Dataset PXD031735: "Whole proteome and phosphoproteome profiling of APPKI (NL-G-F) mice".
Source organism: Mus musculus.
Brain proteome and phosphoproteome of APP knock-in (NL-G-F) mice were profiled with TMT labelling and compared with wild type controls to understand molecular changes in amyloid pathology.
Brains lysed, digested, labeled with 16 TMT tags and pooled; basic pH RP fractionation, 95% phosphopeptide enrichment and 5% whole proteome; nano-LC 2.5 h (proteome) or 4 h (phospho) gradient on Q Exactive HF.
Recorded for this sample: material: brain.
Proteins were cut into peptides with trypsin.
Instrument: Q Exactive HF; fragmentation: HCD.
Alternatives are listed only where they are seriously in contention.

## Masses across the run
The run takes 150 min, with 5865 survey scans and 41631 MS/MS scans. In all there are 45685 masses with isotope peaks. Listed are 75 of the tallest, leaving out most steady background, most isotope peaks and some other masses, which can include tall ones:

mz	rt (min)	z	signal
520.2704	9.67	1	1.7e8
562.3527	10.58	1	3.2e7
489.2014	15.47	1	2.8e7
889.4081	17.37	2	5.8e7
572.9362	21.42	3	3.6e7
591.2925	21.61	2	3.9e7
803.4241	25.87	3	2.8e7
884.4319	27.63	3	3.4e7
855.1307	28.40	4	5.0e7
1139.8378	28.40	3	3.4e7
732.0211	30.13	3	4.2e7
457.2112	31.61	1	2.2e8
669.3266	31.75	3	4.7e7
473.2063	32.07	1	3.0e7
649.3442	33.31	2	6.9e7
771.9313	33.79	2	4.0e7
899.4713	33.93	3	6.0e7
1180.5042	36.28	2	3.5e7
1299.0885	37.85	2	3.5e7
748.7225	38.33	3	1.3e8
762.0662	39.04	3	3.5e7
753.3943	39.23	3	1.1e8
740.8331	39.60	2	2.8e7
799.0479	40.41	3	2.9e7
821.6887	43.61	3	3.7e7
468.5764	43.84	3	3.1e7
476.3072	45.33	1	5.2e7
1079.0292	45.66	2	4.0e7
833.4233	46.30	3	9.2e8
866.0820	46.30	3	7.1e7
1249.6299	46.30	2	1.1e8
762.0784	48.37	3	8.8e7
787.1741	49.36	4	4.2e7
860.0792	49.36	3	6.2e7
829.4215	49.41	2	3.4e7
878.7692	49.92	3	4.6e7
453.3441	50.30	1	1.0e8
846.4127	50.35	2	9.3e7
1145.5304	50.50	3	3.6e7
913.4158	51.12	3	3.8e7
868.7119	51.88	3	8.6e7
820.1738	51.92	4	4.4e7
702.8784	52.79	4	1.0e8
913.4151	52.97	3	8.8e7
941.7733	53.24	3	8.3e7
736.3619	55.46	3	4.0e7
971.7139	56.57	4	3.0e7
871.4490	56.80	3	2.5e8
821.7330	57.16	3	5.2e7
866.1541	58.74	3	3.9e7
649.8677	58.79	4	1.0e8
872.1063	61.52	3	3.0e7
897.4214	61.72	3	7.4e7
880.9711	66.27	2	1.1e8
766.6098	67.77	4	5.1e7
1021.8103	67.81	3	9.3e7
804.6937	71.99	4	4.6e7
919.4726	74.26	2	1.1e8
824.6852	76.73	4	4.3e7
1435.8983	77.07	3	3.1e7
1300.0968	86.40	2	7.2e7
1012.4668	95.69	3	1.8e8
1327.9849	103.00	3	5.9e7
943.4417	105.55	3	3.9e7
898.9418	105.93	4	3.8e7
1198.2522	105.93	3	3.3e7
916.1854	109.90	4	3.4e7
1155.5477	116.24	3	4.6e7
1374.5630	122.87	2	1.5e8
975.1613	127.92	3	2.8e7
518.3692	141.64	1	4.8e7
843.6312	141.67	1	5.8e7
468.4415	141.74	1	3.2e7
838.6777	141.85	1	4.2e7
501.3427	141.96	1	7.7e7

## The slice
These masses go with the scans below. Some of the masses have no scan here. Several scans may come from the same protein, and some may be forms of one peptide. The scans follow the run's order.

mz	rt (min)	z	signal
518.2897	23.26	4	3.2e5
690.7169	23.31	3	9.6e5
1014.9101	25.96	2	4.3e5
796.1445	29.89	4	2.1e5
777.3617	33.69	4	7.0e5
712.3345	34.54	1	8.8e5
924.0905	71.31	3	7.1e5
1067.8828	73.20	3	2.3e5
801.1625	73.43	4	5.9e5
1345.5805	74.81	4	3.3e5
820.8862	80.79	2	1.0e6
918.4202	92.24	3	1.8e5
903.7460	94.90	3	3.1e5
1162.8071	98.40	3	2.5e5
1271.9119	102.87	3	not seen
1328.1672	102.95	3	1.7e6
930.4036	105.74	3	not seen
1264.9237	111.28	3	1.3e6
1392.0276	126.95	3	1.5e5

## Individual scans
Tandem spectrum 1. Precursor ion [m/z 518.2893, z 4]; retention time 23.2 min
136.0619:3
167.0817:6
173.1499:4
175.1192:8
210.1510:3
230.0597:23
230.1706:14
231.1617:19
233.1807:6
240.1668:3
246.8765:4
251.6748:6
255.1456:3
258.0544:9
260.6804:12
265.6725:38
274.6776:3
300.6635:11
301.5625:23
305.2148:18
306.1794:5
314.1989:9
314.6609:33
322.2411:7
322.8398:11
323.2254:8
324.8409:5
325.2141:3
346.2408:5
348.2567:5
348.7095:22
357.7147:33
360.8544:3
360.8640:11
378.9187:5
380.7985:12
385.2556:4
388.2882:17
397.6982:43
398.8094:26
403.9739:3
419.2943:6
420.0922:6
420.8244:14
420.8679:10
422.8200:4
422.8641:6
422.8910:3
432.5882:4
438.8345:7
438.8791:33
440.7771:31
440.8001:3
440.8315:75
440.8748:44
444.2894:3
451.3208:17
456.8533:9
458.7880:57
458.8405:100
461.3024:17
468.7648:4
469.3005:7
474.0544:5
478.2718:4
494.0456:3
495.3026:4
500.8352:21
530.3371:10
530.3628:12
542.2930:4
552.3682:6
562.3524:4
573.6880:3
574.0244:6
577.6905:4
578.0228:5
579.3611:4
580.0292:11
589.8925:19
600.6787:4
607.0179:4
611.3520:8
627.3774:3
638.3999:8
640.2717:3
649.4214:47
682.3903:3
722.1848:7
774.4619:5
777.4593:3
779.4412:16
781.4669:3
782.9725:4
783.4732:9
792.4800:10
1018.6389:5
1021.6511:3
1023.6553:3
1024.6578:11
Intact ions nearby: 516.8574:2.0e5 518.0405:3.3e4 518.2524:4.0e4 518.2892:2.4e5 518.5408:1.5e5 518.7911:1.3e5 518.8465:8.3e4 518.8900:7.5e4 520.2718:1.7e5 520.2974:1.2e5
Fragment annotation: y1 +K(tmtpro) = 451.3208 | y2 +T = 552.3682 | y3 +P = 649.4214 | y3(2+) = 325.2141 | y5(2+) +PK(tmtpro) = 589.8925 | b1(2+) +(tmtpro)-R = 231.1617 | b2(2+) +S(ph) = 314.6609 | b2-98 = 530.3371 | b2-98(2+) = 265.6725 | b3-98(2+) = 314.1989 | b4-98(2+) = 397.6982 | whole tag = 305.2148
Peptide: (tmtpro)-RS(ph)PS(ph)PK(tmtpro)PTK(tmtpro), 0.99
Protein: RNA-binding protein with serine-rich domain 1 (Rnps1, Q99M28)

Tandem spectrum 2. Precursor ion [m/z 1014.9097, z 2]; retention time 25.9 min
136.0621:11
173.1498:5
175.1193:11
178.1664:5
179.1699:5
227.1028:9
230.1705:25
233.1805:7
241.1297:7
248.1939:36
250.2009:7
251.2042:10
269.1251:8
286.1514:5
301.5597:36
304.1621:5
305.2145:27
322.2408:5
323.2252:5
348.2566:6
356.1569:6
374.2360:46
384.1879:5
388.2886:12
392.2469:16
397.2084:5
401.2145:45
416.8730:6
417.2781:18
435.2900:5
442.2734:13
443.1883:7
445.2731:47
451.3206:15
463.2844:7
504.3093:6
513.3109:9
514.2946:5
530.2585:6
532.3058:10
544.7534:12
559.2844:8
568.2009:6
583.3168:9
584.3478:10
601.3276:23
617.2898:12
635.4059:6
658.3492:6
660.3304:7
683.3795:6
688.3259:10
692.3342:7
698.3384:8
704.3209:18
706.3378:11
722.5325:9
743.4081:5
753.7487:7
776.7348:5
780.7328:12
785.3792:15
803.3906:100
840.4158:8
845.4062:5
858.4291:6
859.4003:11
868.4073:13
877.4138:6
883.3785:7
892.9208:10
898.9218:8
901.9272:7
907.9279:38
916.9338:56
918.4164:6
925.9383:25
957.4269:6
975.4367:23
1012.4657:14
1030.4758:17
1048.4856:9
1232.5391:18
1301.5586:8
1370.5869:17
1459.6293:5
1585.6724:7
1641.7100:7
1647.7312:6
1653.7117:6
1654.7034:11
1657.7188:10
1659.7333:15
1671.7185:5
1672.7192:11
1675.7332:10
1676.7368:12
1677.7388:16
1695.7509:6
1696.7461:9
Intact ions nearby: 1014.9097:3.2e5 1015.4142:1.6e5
Fragment annotation: y3 +REP = 401.2145 | y4 +E = 530.2585 | y5 +S = 617.2898 | y6 +S = 704.3209 | y7 +V = 803.3906 | y8 +D = 918.4164 | y9 +G = 975.4367 | y12 +GAE = 1232.5391 | b1 +(tmtpro)-S = 392.2469 | b2 +A = 463.2844 | y2-18 = 227.1028 | y3-17 = 384.1879 | y7-18 = 785.3792 | y9-18 = 957.4269 | y13-98 = 1301.5586 | b2-18 = 445.2731 | b3-98 = 532.3058 | a2 = 435.2900 | whole tag = 305.2145
Peptide: (tmtpro)-SAS(ph)S(ph)GAEGDVSSEREP, 0.80; alternatively (tmtpro)-S(ph)ASS(ph)GAEGDVSSEREP, 0.20
Localization is not certain.
Protein: D-aminoacyl-tRNA deacylase 1 (Dtd1, Q9DD18)

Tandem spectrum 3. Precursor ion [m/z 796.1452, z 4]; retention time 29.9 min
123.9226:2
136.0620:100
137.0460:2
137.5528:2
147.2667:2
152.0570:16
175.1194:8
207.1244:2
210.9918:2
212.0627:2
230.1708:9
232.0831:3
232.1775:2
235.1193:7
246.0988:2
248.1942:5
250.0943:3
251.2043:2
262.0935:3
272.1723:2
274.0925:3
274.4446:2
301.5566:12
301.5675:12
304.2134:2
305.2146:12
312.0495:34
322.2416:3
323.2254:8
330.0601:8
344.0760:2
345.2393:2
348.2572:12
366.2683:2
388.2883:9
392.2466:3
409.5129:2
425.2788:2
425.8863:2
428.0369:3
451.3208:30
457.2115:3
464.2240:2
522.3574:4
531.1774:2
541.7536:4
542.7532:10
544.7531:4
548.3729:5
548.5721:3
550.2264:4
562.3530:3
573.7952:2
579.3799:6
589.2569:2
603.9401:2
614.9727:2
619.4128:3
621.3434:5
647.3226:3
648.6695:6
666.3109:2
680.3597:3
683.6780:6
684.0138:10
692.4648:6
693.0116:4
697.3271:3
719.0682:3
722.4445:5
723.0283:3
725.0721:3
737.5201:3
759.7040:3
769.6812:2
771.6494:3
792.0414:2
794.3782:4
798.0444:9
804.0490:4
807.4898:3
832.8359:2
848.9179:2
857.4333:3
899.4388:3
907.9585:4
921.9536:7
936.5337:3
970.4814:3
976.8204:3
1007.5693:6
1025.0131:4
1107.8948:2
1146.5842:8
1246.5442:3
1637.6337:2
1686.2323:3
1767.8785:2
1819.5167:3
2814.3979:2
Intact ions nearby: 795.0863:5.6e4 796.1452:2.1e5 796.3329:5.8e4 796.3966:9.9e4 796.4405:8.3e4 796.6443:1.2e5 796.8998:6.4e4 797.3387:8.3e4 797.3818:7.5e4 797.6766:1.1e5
Fragment annotation: y1 +K(tmtpro) = 451.3208 | y2 +Q = 579.3799 | y3 +L = 692.4648 | y4 +D = 807.4898 | y5 +E = 936.5337 | y6 +A = 1007.5693 | y8(2+) +PH = 621.3434 | b8-98 = 1146.5842 | b8-98(2+) = 573.7952 | b10-98(2+) = 680.3597 | b13-98(2+) = 857.4333 | b14-98(2+) = 921.9536 | b15-98(2+) = 970.4814 | precursor-98(4+) = 771.6494 | whole tag = 305.2146
Peptide: (tmtpro)-RTQSS(ph)GQDGRPQEEPHAEDLQK(tmtpro), 0.75; alternatively (tmtpro)-RT(ph)QSSGQDGRPQEEPHAEDLQK(tmtpro), 0.10; alternatively (tmtpro)-RTQS(ph)SGQDGRPQEEPHAEDLQK(tmtpro), 0.10
Localization is not certain.
Protein: Phosphatidylinositol 4-phosphate 5-kinase type-1 gamma (Pip5k1c, O70161)

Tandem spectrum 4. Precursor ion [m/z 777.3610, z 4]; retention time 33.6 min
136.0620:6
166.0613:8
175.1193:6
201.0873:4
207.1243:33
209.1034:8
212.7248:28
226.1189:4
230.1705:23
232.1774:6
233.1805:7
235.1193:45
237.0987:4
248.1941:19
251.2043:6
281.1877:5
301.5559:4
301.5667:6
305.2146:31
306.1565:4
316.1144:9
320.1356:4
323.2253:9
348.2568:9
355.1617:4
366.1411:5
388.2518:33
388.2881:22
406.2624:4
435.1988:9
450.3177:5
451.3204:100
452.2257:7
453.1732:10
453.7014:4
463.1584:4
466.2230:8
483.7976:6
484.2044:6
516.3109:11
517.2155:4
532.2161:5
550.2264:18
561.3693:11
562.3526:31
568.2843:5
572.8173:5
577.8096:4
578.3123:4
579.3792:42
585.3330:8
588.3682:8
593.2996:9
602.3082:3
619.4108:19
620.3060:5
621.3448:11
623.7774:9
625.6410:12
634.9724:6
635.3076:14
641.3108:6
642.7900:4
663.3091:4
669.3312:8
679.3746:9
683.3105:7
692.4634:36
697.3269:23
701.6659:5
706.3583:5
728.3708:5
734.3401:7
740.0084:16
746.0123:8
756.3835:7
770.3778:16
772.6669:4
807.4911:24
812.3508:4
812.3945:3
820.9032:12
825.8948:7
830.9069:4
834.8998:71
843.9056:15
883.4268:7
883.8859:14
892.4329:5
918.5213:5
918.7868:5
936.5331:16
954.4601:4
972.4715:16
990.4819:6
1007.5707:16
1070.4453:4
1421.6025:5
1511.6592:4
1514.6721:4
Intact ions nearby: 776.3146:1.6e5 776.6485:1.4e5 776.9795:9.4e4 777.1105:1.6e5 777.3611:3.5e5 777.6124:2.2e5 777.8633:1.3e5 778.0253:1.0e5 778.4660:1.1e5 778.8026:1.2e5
Fragment annotation: y1 +K(tmtpro) = 451.3204 | y2 +Q = 579.3792 | y3 +L = 692.4634 | y4 +D = 807.4911 | y5 +E = 936.5331 | y6 +A = 1007.5707 | y7(2+) +H = 572.8173 | y8(2+) +P = 621.3448 | y2-18 = 561.3693 | y2-17 = 562.3526 | y5-18 = 918.5213 | b2-98 = 516.3109 | b3-98 = 683.3105 | b7-98 = 1070.4453 | b13-98(2+) = 883.8859 | PHA internal = 306.1565 | AED internal = 316.1144 | PQE internal = 355.1617 | EPHA internal = 435.1988 | HAED internal = 453.1732 | PQEE internal = 484.2044 | PHAED internal = 550.2264 | PHAEDL internal = 663.3091 | whole tag = 305.2146
Peptide: (tmtpro)-T(ph)QS(ph)SGQDGRPQEEPHAEDLQK(tmtpro) via the M+1 peak, 0.55; alternatively (tmtpro)-TQS(ph)S(ph)GQDGRPQEEPHAEDLQK(tmtpro) via the M+1 peak, 0.20; alternatively (tmtpro)-T(ph)QSS(ph)GQDGRPQEEPHAEDLQK(tmtpro) via the M+1 peak, 0.20
Localization is not certain.
Protein: Phosphatidylinositol 4-phosphate 5-kinase type-1 gamma (Pip5k1c, O70161)

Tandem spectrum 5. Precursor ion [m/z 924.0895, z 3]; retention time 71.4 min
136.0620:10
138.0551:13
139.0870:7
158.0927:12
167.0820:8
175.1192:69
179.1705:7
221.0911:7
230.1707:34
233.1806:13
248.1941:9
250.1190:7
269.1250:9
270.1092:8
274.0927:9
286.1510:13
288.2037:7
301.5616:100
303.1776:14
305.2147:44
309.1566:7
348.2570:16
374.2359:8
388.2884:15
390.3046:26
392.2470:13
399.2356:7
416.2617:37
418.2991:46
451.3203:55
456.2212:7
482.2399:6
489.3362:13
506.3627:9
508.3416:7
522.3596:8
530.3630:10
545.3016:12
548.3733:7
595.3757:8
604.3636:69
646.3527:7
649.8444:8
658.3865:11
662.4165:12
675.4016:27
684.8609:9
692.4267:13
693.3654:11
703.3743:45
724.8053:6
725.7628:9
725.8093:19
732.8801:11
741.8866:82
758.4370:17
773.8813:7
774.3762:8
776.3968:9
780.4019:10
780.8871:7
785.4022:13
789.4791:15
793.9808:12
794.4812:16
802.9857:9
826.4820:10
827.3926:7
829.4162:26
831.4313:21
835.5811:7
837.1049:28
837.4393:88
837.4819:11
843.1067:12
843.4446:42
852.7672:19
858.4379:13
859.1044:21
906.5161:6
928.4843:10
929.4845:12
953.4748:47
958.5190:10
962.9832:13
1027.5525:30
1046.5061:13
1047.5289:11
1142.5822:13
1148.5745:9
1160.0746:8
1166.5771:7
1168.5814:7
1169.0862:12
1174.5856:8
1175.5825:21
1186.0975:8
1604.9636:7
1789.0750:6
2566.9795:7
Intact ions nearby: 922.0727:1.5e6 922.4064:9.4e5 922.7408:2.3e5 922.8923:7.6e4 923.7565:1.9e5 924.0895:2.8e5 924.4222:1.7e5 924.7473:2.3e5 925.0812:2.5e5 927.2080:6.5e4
Fragment annotation: y1 +R = 175.1192 | y2 +Q = 303.1776 | y3 +L = 416.2617 | y4 +E = 545.3016 | y5 +T = 646.3527 | y6 +G = 703.3743 | b1 +(tmtpro)-L = 418.2991 | b2 +A = 489.3362 | b3 +D = 604.3636 | b4 +A = 675.4016 | y1-17 = 158.0927 | y2-17 = 286.1510 | y3-17 = 399.2356 | y8-98 = 829.4162 | y9-98 = 928.4843 | y10-98 = 1027.5525 | y11-98 = 1142.5822 | y12-98(2+) = 649.8444 | y13-98(2+) = 693.3654 | y14-98(2+) = 741.8866 | b5-64 = 758.4370 | b7-64 = 958.5190 | b12-98(2+) = 773.8813 | a1 = 390.3046 | PSRD internal = 456.2212 | whole tag = 305.2147 | b12-98(2+) 13C = 774.3762 | y9-98 13C = 929.4845
Peptide: (tmtpro)-LADAM(ox)AES(ph)PSRDVVGS(ph)GTELQR via the M+1 peak, 0.99
Protein: BCAS3 microtubule associated cell migration factor (Bcas3, Q8CCN5)

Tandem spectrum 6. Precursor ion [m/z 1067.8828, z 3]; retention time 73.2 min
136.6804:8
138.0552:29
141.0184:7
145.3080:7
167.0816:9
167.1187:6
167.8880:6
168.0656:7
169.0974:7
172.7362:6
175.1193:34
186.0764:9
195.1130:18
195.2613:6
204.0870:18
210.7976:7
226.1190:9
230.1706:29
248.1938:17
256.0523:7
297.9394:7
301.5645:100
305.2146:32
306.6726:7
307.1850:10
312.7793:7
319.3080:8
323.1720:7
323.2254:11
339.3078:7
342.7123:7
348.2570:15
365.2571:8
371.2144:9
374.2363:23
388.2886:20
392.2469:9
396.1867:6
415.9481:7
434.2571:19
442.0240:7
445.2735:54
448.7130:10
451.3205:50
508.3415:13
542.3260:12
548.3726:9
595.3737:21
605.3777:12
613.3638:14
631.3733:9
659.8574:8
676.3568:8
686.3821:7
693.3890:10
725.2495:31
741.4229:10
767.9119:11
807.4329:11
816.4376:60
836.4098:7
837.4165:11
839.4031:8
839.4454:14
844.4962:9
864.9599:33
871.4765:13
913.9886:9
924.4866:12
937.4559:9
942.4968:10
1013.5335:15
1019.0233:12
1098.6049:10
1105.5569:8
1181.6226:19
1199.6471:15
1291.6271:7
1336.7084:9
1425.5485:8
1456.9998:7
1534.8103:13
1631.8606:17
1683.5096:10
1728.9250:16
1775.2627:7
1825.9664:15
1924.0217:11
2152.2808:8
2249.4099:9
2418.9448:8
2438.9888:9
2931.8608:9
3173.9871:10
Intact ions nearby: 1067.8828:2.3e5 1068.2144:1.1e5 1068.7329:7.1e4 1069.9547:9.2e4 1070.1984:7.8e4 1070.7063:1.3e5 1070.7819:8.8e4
Fragment annotation: y1 +R = 175.1193 | y5 = 605.3777 | y7 +HE = 871.4765 | y9 +VQ = 1098.6049 | y10 +T = 1199.6471 | y11 +H = 1336.7084 | y13 +PT = 1534.8103 | y13(2+) = 767.9119 | y14 +P = 1631.8606 | y14(2+) = 816.4376 | y15 +P = 1728.9250 | y15(2+) = 864.9599 | y16 +P = 1825.9664 | b5 = 839.4031 | y11-18(2+) = 659.8574 | y14-18(2+) = 807.4329 | b2-98 = 445.2735 | b3-98 = 542.3260 | b4-98 = 613.3638 | b5-98 = 741.4229 | b8-98 = 942.4968 | b9-98 = 1013.5335 | b11-98 = 1181.6226 | whole tag = 305.2146
Peptide: (tmtpro)-S(ph)APAQGGSAPAPPPPPTHTVQHEGFLLR, 0.99
Protein: Spectrin beta chain (Sptbn4, Q8VIE5)

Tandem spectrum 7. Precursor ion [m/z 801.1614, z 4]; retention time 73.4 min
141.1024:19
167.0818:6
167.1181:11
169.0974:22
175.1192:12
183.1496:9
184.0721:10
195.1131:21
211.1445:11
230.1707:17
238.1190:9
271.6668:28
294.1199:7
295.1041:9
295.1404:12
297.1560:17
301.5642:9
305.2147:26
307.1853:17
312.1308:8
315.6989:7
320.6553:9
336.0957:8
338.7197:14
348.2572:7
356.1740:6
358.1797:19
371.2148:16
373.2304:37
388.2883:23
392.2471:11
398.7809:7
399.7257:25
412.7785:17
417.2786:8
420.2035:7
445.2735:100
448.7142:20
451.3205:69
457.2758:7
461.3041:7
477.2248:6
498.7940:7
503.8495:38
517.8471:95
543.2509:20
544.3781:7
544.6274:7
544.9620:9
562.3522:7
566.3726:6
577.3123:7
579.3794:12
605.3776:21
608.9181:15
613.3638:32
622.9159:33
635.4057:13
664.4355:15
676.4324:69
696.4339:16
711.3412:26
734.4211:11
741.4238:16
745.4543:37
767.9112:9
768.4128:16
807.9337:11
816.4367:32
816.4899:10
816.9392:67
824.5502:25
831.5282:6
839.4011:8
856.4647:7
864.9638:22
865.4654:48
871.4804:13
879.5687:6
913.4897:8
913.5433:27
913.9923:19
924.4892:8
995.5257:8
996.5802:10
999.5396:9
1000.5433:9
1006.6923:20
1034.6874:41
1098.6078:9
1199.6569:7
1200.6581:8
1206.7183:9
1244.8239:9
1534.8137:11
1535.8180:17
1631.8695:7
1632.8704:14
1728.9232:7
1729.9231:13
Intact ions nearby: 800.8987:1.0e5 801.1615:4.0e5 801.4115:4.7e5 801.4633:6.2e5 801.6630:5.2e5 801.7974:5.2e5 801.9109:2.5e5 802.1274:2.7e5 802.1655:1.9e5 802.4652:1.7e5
The same neutral mass as scan 6, in a different charge state and at about the same time. The peaks in common include that scan's y9, y10, y13, y13(2+), y14, y14(2+), y15 and y15(2+).
Fragment annotation: y1 +R = 175.1192 | y5 = 605.3776 | y6 +E = 734.4211 | y7 +H = 871.4804 | y8 +Q = 999.5396 | y9 +V = 1098.6078 | y10 +T = 1199.6569 | y13 +PTH = 1534.8137 | y13(2+) = 767.9112 | y14 +P = 1631.8695 | y14(2+) = 816.4367 | y14(3+) = 544.6274 | y15 +P = 1728.9232 | y15(2+) = 864.9638 | y16(2+) +P = 913.4897 | b2 +(tmtpro)-S(ph)A = 543.2509 | b4 +PA = 711.3412 | b5 +Q = 839.4011 | b2-98 = 445.2735 | b4-98 = 613.3638 | b5-98 = 741.4238 | PAQ internal = 297.1560 | whole tag = 305.2147 | y14(3+) 13C = 544.9620 | y13(2+) 13C = 768.4128 | y8 13C = 1000.5433 | y10 13C = 1200.6581 | y13 13C = 1535.8180 | y15 13C = 1729.9231
Peptide: (tmtpro)-S(ph)APAQGGSAPAPPPPPTHTVQHEGFLLR, 0.99
Protein: Spectrin beta chain (Sptbn4, Q8VIE5)

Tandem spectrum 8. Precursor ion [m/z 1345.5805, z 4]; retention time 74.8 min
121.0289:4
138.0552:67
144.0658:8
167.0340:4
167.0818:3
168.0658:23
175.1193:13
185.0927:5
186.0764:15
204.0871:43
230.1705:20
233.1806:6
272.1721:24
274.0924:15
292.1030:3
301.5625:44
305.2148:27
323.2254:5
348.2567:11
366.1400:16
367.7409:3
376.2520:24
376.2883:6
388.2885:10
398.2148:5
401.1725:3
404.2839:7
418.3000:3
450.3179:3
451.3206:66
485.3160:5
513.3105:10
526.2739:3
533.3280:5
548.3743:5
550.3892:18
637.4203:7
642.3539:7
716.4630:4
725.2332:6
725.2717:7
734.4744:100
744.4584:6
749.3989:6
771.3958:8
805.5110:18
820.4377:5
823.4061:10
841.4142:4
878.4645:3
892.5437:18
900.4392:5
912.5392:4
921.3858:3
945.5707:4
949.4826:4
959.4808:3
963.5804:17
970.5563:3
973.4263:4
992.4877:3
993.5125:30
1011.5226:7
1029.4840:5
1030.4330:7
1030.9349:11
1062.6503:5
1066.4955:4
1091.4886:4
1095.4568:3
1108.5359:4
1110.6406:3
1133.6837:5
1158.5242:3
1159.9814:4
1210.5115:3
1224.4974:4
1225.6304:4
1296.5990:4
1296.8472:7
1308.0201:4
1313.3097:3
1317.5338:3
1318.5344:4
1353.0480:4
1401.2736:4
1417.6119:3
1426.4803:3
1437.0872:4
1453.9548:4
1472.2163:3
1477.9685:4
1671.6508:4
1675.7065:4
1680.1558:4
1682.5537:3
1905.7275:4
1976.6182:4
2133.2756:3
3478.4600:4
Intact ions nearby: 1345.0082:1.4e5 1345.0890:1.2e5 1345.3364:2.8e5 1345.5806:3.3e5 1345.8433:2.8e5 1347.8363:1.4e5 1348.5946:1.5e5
Fragment annotation: y1 +K(tmtpro) = 451.3206 | y2 +V = 550.3892 | y3 +S = 637.4203 | y4 +P = 734.4744 | y4(2+) = 367.7409 | y5 +A = 805.5110 | y6 +S = 892.5437 | y7 +A = 963.5804 | y8 +V = 1062.6503 | y9 +A = 1133.6837 | y12(2+) +K(tmtpro)EE = 912.5392 | b1 +(tmtpro)-A = 376.2520 | b2 +H = 513.3105 | b3 +E = 642.3539 | b4 +E = 771.3958 | b5 +E = 900.4392 | b6 +E = 1029.4840 | b7 +E = 1158.5242 | b14(2+) = 1030.9349 | b15(2+) +E = 1095.4568 | b16(2+) +E = 1159.9814 | b17(2+) +E = 1224.4974 | b19(2+) +GE = 1317.5338 | b20(2+) +A = 1353.0480 | y4-18 = 716.4630 | y7-18 = 945.5707 | a1 = 348.2567 | a2 = 485.3160 | whole tag = 305.2148
Peptide: (tmtpro)-AHEEEEEEEEEN(deam)RDEEEGEAT(ph)T(ph)EEDDK(tmtpro)EEAVASAPSVK(tmtpro) via the M+1 peak, 0.90
Protein: Protein scribble homolog (Scrib, Q80U72)

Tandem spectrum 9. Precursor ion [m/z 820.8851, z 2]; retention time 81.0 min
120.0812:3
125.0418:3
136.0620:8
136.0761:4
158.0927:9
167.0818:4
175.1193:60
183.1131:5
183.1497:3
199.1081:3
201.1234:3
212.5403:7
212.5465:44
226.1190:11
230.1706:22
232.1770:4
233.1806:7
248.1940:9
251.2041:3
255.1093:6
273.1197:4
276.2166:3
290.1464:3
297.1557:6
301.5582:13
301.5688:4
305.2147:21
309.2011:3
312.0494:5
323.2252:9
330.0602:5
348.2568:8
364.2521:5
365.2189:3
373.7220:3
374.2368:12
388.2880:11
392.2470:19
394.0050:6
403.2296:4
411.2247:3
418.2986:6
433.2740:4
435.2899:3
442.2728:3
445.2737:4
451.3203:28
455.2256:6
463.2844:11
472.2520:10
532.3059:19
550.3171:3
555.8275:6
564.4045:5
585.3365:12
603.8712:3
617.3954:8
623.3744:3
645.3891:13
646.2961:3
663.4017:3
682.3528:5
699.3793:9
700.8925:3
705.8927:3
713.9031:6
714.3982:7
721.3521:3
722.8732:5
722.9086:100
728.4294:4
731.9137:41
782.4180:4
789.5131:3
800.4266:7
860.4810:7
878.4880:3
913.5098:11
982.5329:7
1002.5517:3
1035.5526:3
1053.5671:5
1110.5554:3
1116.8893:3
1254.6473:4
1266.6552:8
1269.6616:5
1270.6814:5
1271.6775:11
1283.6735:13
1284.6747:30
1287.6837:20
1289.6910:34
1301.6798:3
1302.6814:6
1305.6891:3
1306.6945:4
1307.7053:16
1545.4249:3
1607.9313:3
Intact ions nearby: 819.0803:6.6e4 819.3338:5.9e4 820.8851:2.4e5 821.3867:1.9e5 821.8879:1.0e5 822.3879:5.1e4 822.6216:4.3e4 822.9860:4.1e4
Fragment annotation: y1 +R = 175.1193 | y2 +D = 290.1464 | y3 +L = 403.2296 | b1 +(tmtpro)-S = 392.2470 | b2 +A = 463.2844 | y1-17 = 158.0927 | y2-17 = 273.1197 | y4-98 = 472.2520 | y5-98 = 585.3365 | y6-98 = 699.3793 | y7-98 = 800.4266 | y8-98 = 913.5098 | b2-18 = 445.2737 | b3-98 = 532.3059 | b4-98 = 645.3891 | b6-98 = 860.4810 | a1 = 364.2521 | a2 = 435.2899 | whole tag = 305.2147
Peptide: (tmtpro)-SAS(ph)ITNLS(ph)LDR, 0.98
Protein: 1-phosphatidylinositol 3-phosphate 5-kinase (Pikfyve, Q9Z1T6)

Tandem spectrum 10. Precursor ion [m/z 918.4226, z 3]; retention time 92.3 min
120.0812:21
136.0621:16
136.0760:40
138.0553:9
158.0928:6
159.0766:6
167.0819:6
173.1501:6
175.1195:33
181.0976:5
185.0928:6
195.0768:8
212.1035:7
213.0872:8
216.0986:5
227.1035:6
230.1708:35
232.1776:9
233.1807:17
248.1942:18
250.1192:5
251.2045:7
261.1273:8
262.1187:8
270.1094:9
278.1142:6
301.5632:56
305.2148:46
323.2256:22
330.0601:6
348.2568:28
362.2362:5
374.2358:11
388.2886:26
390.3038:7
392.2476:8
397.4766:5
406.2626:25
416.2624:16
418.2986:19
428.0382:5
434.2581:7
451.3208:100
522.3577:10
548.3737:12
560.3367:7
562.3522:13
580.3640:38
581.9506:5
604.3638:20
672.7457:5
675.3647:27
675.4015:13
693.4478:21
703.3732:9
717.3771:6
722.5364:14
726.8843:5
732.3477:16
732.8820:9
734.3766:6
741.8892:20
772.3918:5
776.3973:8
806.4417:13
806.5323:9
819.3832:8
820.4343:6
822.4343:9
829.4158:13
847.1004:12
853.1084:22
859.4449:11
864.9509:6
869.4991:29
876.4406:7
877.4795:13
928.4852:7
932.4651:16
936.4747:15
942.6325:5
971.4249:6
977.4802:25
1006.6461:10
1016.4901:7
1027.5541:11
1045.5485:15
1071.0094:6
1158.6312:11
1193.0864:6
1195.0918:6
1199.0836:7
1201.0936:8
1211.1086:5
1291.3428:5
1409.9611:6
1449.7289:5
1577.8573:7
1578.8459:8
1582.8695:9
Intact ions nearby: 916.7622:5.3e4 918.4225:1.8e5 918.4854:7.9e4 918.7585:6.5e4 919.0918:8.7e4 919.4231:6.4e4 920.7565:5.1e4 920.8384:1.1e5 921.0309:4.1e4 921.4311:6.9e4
Fragment annotation: y1 +R = 175.1195 | y3 +LQ = 416.2624 | y6 +GTE = 703.3732 | b1 +(tmtpro)-L = 418.2986 | b3 +AD = 604.3638 | b4 +A = 675.4015 | b5 +M = 806.4417 | b6 +A = 877.4795 | y1-17 = 158.0928 | y7-98 = 772.3918 | y8-98 = 829.4158 | y9-98 = 928.4852 | y10-98 = 1027.5541 | y14-98(2+) = 741.8892 | b14-98(2+) = 864.9509 | a1 = 390.3038 | whole tag = 305.2148
Peptide: (tmtpro)-LADAMAES(ph)PSRDVVGS(ph)GTELQR, 0.95
Protein: BCAS3 microtubule associated cell migration factor (Bcas3, Q8CCN5)

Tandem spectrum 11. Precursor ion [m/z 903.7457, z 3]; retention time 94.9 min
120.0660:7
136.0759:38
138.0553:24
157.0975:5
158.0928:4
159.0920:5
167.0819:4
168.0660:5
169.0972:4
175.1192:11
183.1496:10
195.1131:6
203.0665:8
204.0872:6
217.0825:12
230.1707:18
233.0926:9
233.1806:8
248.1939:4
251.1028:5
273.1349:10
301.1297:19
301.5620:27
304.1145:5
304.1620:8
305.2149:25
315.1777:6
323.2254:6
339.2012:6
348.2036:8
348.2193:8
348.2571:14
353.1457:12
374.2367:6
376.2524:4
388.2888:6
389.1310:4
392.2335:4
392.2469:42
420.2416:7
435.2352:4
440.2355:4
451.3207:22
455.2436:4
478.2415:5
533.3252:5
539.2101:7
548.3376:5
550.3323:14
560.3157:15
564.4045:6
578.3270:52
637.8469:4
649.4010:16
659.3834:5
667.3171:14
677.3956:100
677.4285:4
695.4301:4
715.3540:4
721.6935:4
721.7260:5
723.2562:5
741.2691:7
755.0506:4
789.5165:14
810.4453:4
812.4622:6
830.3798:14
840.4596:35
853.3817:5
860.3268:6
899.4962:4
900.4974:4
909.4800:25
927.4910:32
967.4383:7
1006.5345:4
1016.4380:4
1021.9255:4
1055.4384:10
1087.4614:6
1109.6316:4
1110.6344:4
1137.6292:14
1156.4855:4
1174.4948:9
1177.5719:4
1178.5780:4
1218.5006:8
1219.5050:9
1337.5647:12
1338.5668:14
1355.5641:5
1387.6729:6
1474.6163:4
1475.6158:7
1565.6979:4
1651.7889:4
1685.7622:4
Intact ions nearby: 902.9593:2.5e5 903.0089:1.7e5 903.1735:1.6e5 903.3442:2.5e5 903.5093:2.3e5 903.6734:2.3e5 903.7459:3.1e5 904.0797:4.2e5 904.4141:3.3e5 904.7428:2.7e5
Fragment annotation: y1 +T = 120.0660 | b1 +(tmtpro)-S = 392.2469 | b2 +W = 578.3270 | b3 +V = 677.3956 | b4 +Y = 840.4596 | b5 +S = 927.4910 | b7 +PL = 1137.6292 | b8(2+) +H = 637.8469 | y2-18 = 217.0825 | y3-18 = 304.1145 | y9-98 = 860.3268 | y10-98 = 1016.4380 | y11-98 = 1087.4614 | y12-98 = 1174.4948 | y13-98 = 1337.5647 | y14-98 = 1474.6163 | b2-18 = 560.3157 | b3-18 = 659.3834 | b5-18 = 909.4800 | b6-18 = 1006.5345 | a2 = 550.3323 | a3 = 649.4010 | a4 = 812.4622 | a5 = 899.4962 | a7 = 1109.6316 | PA internal = 169.0972 | SD internal = 203.0665 | YS-18 internal = 233.0926 | YS internal = 251.1028 | HY-28 internal = 273.1349 | HY internal = 301.1297 | SAR internal = 315.1777 | PLH internal = 348.2036 | DGES internal = 389.1310 | SPLH internal = 435.2352 | YSAR internal = 478.2415 | Y immonium = 136.0759 | W immonium = 159.0920 | whole tag = 305.2149 | a5 13C = 900.4974 | a7 13C = 1110.6344 | y13-98 13C = 1338.5668 | y14-98 13C = 1475.6158
Peptide: (tmtpro)-SWVYSPLHYSARPAS(ph)DGESDT, 0.80; alternatively (tmtpro)-SWVYSPLHYSARPASDGES(ph)DT, 0.15; alternatively (tmtpro)-SWVYSPLHYS(ph)ARPASDGESDT, 0.05
Localization is not certain.
Protein: Phosphatidylinositol 4-phosphate 5-kinase type-1 gamma (Pip5k1c, O70161)

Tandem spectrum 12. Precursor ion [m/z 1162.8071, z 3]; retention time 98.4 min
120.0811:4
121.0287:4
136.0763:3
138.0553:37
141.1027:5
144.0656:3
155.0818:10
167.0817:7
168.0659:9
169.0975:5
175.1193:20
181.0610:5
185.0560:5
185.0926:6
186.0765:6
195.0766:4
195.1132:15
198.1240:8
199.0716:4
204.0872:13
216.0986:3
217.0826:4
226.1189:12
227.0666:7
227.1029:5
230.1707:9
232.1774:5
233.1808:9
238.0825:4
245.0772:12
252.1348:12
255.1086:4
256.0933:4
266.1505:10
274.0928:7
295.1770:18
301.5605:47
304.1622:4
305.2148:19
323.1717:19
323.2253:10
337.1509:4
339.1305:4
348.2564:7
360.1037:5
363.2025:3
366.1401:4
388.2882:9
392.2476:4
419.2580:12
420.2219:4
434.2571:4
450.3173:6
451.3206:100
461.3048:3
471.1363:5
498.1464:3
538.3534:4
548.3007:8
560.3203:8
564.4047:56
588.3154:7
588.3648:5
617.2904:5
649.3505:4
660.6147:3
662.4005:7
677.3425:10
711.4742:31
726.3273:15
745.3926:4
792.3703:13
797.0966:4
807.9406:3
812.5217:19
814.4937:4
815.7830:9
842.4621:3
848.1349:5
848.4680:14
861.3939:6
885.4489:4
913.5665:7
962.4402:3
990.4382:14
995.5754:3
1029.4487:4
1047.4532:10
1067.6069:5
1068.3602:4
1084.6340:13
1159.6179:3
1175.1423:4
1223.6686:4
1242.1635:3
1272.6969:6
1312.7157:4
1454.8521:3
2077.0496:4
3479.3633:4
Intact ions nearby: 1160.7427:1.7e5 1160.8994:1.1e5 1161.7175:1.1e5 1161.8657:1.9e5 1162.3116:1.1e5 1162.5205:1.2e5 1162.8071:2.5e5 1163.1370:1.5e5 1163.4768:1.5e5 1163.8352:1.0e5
Fragment annotation: y1 +K(tmtpro) = 451.3206 | y2 +L = 564.4047 | y3 +F = 711.4742 | y4 +T = 812.5217 | y5 +T = 913.5665 | y7 +GN = 1084.6340 | b1 +(tmtpro)-N = 419.2580 | b2 +E = 548.3007 | b3 +E = 677.3425 | b4 +D = 792.3703 | y7-17 = 1067.6069 | b5-98 = 861.3939 | b6-98 = 990.4382 | b7-98 = 1047.4532 | a3 = 649.3505 | DED internal = 360.1037 | F immonium = 120.0811 | whole tag = 305.2148
Peptide: (tmtpro)-NEEDS(ph)EGSS(ph)DEDEDEDGVGNTTFLK(tmtpro), 0.50; alternatively (tmtpro)-NEEDS(ph)EGS(ph)SDEDEDEDGVGNTTFLK(tmtpro), 0.50
Localization is not certain.
Protein: Eukaryotic translation initiation factor 3 subunit C (Eif3c, Q8R1B4)

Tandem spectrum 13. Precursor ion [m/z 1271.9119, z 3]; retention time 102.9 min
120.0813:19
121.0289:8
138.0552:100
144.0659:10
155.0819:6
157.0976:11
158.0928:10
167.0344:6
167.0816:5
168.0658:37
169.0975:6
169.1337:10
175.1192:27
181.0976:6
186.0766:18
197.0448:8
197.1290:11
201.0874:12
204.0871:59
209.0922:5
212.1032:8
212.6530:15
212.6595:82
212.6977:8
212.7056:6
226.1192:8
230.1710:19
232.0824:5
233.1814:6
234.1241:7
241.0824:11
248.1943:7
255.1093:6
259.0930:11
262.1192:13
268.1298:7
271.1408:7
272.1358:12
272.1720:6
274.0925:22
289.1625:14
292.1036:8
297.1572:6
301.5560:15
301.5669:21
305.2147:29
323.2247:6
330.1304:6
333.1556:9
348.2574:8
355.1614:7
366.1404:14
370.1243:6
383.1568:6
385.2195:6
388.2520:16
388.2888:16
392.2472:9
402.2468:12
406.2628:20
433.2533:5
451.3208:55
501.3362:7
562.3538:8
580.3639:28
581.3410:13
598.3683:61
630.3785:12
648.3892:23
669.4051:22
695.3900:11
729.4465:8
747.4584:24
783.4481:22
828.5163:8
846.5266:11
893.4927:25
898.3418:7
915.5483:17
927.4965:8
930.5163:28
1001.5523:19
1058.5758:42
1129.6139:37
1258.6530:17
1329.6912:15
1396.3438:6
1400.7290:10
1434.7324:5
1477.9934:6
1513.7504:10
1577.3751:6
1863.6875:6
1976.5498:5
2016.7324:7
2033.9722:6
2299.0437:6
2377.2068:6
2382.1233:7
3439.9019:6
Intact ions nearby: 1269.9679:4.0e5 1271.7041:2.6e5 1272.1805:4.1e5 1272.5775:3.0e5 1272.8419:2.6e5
Fragment annotation: none
Peptide: not identified

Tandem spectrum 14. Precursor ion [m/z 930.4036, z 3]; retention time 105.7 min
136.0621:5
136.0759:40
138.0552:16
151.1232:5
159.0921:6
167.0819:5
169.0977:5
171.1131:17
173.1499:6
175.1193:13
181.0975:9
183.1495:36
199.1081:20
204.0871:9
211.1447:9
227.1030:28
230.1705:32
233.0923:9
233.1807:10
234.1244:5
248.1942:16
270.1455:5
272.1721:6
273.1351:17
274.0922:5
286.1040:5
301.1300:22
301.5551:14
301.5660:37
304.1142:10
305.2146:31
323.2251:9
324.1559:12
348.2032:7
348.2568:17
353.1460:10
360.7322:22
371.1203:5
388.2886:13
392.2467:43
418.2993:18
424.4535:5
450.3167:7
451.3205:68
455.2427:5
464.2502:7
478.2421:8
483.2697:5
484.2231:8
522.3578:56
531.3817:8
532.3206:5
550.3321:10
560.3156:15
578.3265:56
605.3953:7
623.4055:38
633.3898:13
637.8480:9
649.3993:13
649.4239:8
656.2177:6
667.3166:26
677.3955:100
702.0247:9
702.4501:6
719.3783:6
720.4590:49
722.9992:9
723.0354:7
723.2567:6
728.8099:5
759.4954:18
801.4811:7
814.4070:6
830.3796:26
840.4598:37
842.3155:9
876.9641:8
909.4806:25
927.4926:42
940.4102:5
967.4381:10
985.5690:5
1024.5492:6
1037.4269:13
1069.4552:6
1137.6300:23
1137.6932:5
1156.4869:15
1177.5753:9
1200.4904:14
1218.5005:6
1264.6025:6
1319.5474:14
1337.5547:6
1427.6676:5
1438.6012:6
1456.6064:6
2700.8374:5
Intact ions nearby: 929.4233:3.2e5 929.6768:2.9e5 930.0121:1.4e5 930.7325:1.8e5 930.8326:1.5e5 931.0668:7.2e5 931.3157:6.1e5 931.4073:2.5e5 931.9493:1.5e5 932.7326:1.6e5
Fragment annotation: b1 +(tmtpro)-S = 392.2467 | b2 +W = 578.3265 | b3 +V = 677.3955 | b4 +Y = 840.4598 | b5 +S = 927.4926 | b6 +P = 1024.5492 | b7 +L = 1137.6300 | b8(2+) +H = 637.8480 | b9(2+) +Y = 719.3783 | y3-98 = 304.1142 | b2-18 = 560.3156 | b5-18 = 909.4806 | a2 = 550.3321 | a3 = 649.3993 | PLH internal = 348.2032 | YSAR internal = 478.2421 | Y immonium = 136.0759 | W immonium = 159.0921 | whole tag = 305.2146
Peptide: (tmtpro)-SWVYSPLHYSARPAS(ph)DGES(ph)DT, 0.30; alternatively (tmtpro)-SWVYSPLHYS(ph)ARPAS(ph)DGESDT, 0.25; alternatively (tmtpro)-SWVYSPLHYS(ph)ARPASDGES(ph)DT, 0.20; alternatively (tmtpro)-SWVYSPLHY(ph)SARPAS(ph)DGESDT, 0.05; alternatively other, 0.20
Localization is not certain.
Protein: Phosphatidylinositol 4-phosphate 5-kinase type-1 gamma (Pip5k1c, O70161)

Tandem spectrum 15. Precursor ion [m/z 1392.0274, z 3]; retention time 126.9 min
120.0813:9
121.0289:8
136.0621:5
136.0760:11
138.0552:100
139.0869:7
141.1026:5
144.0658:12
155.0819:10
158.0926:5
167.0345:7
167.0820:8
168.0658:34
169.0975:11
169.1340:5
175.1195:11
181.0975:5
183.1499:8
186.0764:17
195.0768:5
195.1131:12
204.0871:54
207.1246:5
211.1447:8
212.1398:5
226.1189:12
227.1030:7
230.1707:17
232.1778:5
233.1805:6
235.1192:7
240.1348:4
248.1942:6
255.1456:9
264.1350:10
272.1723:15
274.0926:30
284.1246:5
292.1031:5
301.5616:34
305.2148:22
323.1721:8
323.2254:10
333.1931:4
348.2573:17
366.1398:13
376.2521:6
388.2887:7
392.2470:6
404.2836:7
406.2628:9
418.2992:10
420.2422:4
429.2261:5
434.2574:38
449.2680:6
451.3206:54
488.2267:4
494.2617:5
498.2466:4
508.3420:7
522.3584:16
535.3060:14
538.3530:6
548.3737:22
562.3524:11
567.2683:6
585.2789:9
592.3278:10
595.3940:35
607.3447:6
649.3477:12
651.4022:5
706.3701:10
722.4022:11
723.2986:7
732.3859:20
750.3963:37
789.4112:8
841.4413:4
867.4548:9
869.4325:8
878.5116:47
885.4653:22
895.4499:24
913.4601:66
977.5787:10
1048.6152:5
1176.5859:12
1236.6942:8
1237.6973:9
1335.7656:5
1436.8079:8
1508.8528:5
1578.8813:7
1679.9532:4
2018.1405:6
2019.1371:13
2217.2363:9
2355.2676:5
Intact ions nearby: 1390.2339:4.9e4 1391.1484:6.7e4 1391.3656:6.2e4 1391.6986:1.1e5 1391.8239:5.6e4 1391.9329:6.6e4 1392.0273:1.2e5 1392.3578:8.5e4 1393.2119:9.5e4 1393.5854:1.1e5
Fragment annotation: y1 +R = 175.1195 | y2 +P = 272.1723 | y5 +PLL = 595.3940 | y8 +PGE = 878.5116 | y9 +V = 977.5787 | y10 +A = 1048.6152 | y12 +ST = 1236.6942 | y13 +V = 1335.7656 | y14 +T = 1436.8079 | y16 +AA = 1578.8813 | y21 = 2018.1405 | b1 +(tmtpro)-E = 434.2574 | b2 +T = 535.3060 | b3 +G = 592.3278 | b4 +G = 649.3477 | b5 +T = 750.3963 | b6 +Y = 913.4601 | y1-17 = 158.0926 | y2-17 = 255.1456 | b5-18 = 732.3859 | b6-18 = 895.4499 | b9-98 = 1176.5859 | a1 = 406.2628 | a5 = 722.4022 | a6 = 885.4653 | PAA internal = 240.1348 | PGE internal = 284.1246 | PPPH internal = 429.2261 | PGEPL internal = 494.2617 | PGEPLL internal = 607.3447 | Y immonium = 136.0760 | whole tag = 305.2148 | y12 13C = 1237.6973 | y21 13C = 2019.1371
Peptide: (tmtpro)-ETGGTYPPS(ph)PPPHSS(ph)PTPAATVAATVSTAVPGEPLLPR via the M+2 peak, 0.40; alternatively (tmtpro)-ETGGTYPPS(ph)PPPHSSPT(ph)PAATVAATVSTAVPGEPLLPR via the M+2 peak, 0.20; alternatively (tmtpro)-ETGGTYPPS(ph)PPPHS(ph)SPTPAATVAATVSTAVPGEPLLPR via the M+2 peak, 0.10; alternatively (tmtpro)-ETGGTYPPSPPPHSS(ph)PT(ph)PAATVAATVSTAVPGEPLLPR via the M+2 peak, 0.05; alternatively other, 0.25
Localization is not certain.
Protein: Protein scribble homolog (Scrib, Q80U72), if the peptide is right

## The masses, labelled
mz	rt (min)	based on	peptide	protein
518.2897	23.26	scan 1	(tmtpro)-RS(ph)PS(ph)PK(tmtpro)PTK(tmtpro)	Rnps1
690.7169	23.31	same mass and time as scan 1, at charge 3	(tmtpro)-RS(ph)PS(ph)PK(tmtpro)PTK(tmtpro)	Rnps1
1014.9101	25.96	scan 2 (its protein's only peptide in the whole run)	(tmtpro)-SAS(ph)S(ph)GAEGDVSSEREP (site uncertain)	Dtd1 (rests on one peptide)
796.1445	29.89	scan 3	(tmtpro)-RTQSS(ph)GQDGRPQEEPHAEDLQK(tmtpro) (site uncertain)	Pip5k1c
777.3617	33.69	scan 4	(tmtpro)-T(ph)QS(ph)SGQDGRPQEEPHAEDLQK(tmtpro) via the M+1 peak (site uncertain)	Pip5k1c
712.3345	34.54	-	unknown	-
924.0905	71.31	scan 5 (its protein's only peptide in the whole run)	(tmtpro)-LADAM(ox)AES(ph)PSRDVVGS(ph)GTELQR via the M+1 peak	Bcas3 (rests on one peptide)
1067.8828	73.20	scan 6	(tmtpro)-S(ph)APAQGGSAPAPPPPPTHTVQHEGFLLR	Sptbn4
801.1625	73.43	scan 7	(tmtpro)-S(ph)APAQGGSAPAPPPPPTHTVQHEGFLLR	Sptbn4
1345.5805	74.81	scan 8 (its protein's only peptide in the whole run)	(tmtpro)-AHEEEEEEEEEN(deam)RDEEEGEAT(ph)T(ph)EEDDK(tmtpro)EEAVASAPSVK(tmtpro) via the M+1 peak	Scrib (rests on one peptide)
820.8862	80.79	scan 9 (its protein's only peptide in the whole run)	(tmtpro)-SAS(ph)ITNLS(ph)LDR	Pikfyve (rests on one peptide)
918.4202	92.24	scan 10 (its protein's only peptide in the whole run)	(tmtpro)-LADAMAES(ph)PSRDVVGS(ph)GTELQR	Bcas3 (rests on one peptide)
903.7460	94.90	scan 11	(tmtpro)-SWVYSPLHYSARPAS(ph)DGESDT (site uncertain)	Pip5k1c
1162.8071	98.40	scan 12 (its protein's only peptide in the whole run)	(tmtpro)-NEEDS(ph)EGSS(ph)DEDEDEDGVGNTTFLK(tmtpro) (site uncertain)	Eif3c (rests on one peptide)
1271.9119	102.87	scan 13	unknown	-
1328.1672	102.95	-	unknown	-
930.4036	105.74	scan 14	(tmtpro)-SWVYSPLHYSARPAS(ph)DGES(ph)DT (site uncertain)	Pip5k1c
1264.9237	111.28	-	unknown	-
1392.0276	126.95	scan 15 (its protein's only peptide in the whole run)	(tmtpro)-ETGGTYPPS(ph)PPPHSS(ph)PTPAATVAATVSTAVPGEPLLPR via the M+2 peak (only a guess)	Scrib, if the peptide is right (rests on one peptide)

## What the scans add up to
- Scans 3, 4, 11 and 14: 3 peptides of Phosphatidylinositol 4-phosphate 5-kinase type-1 gamma (Pip5k1c, O70161). These scans cover residues 551-572 and 641-661 of its 661 residues.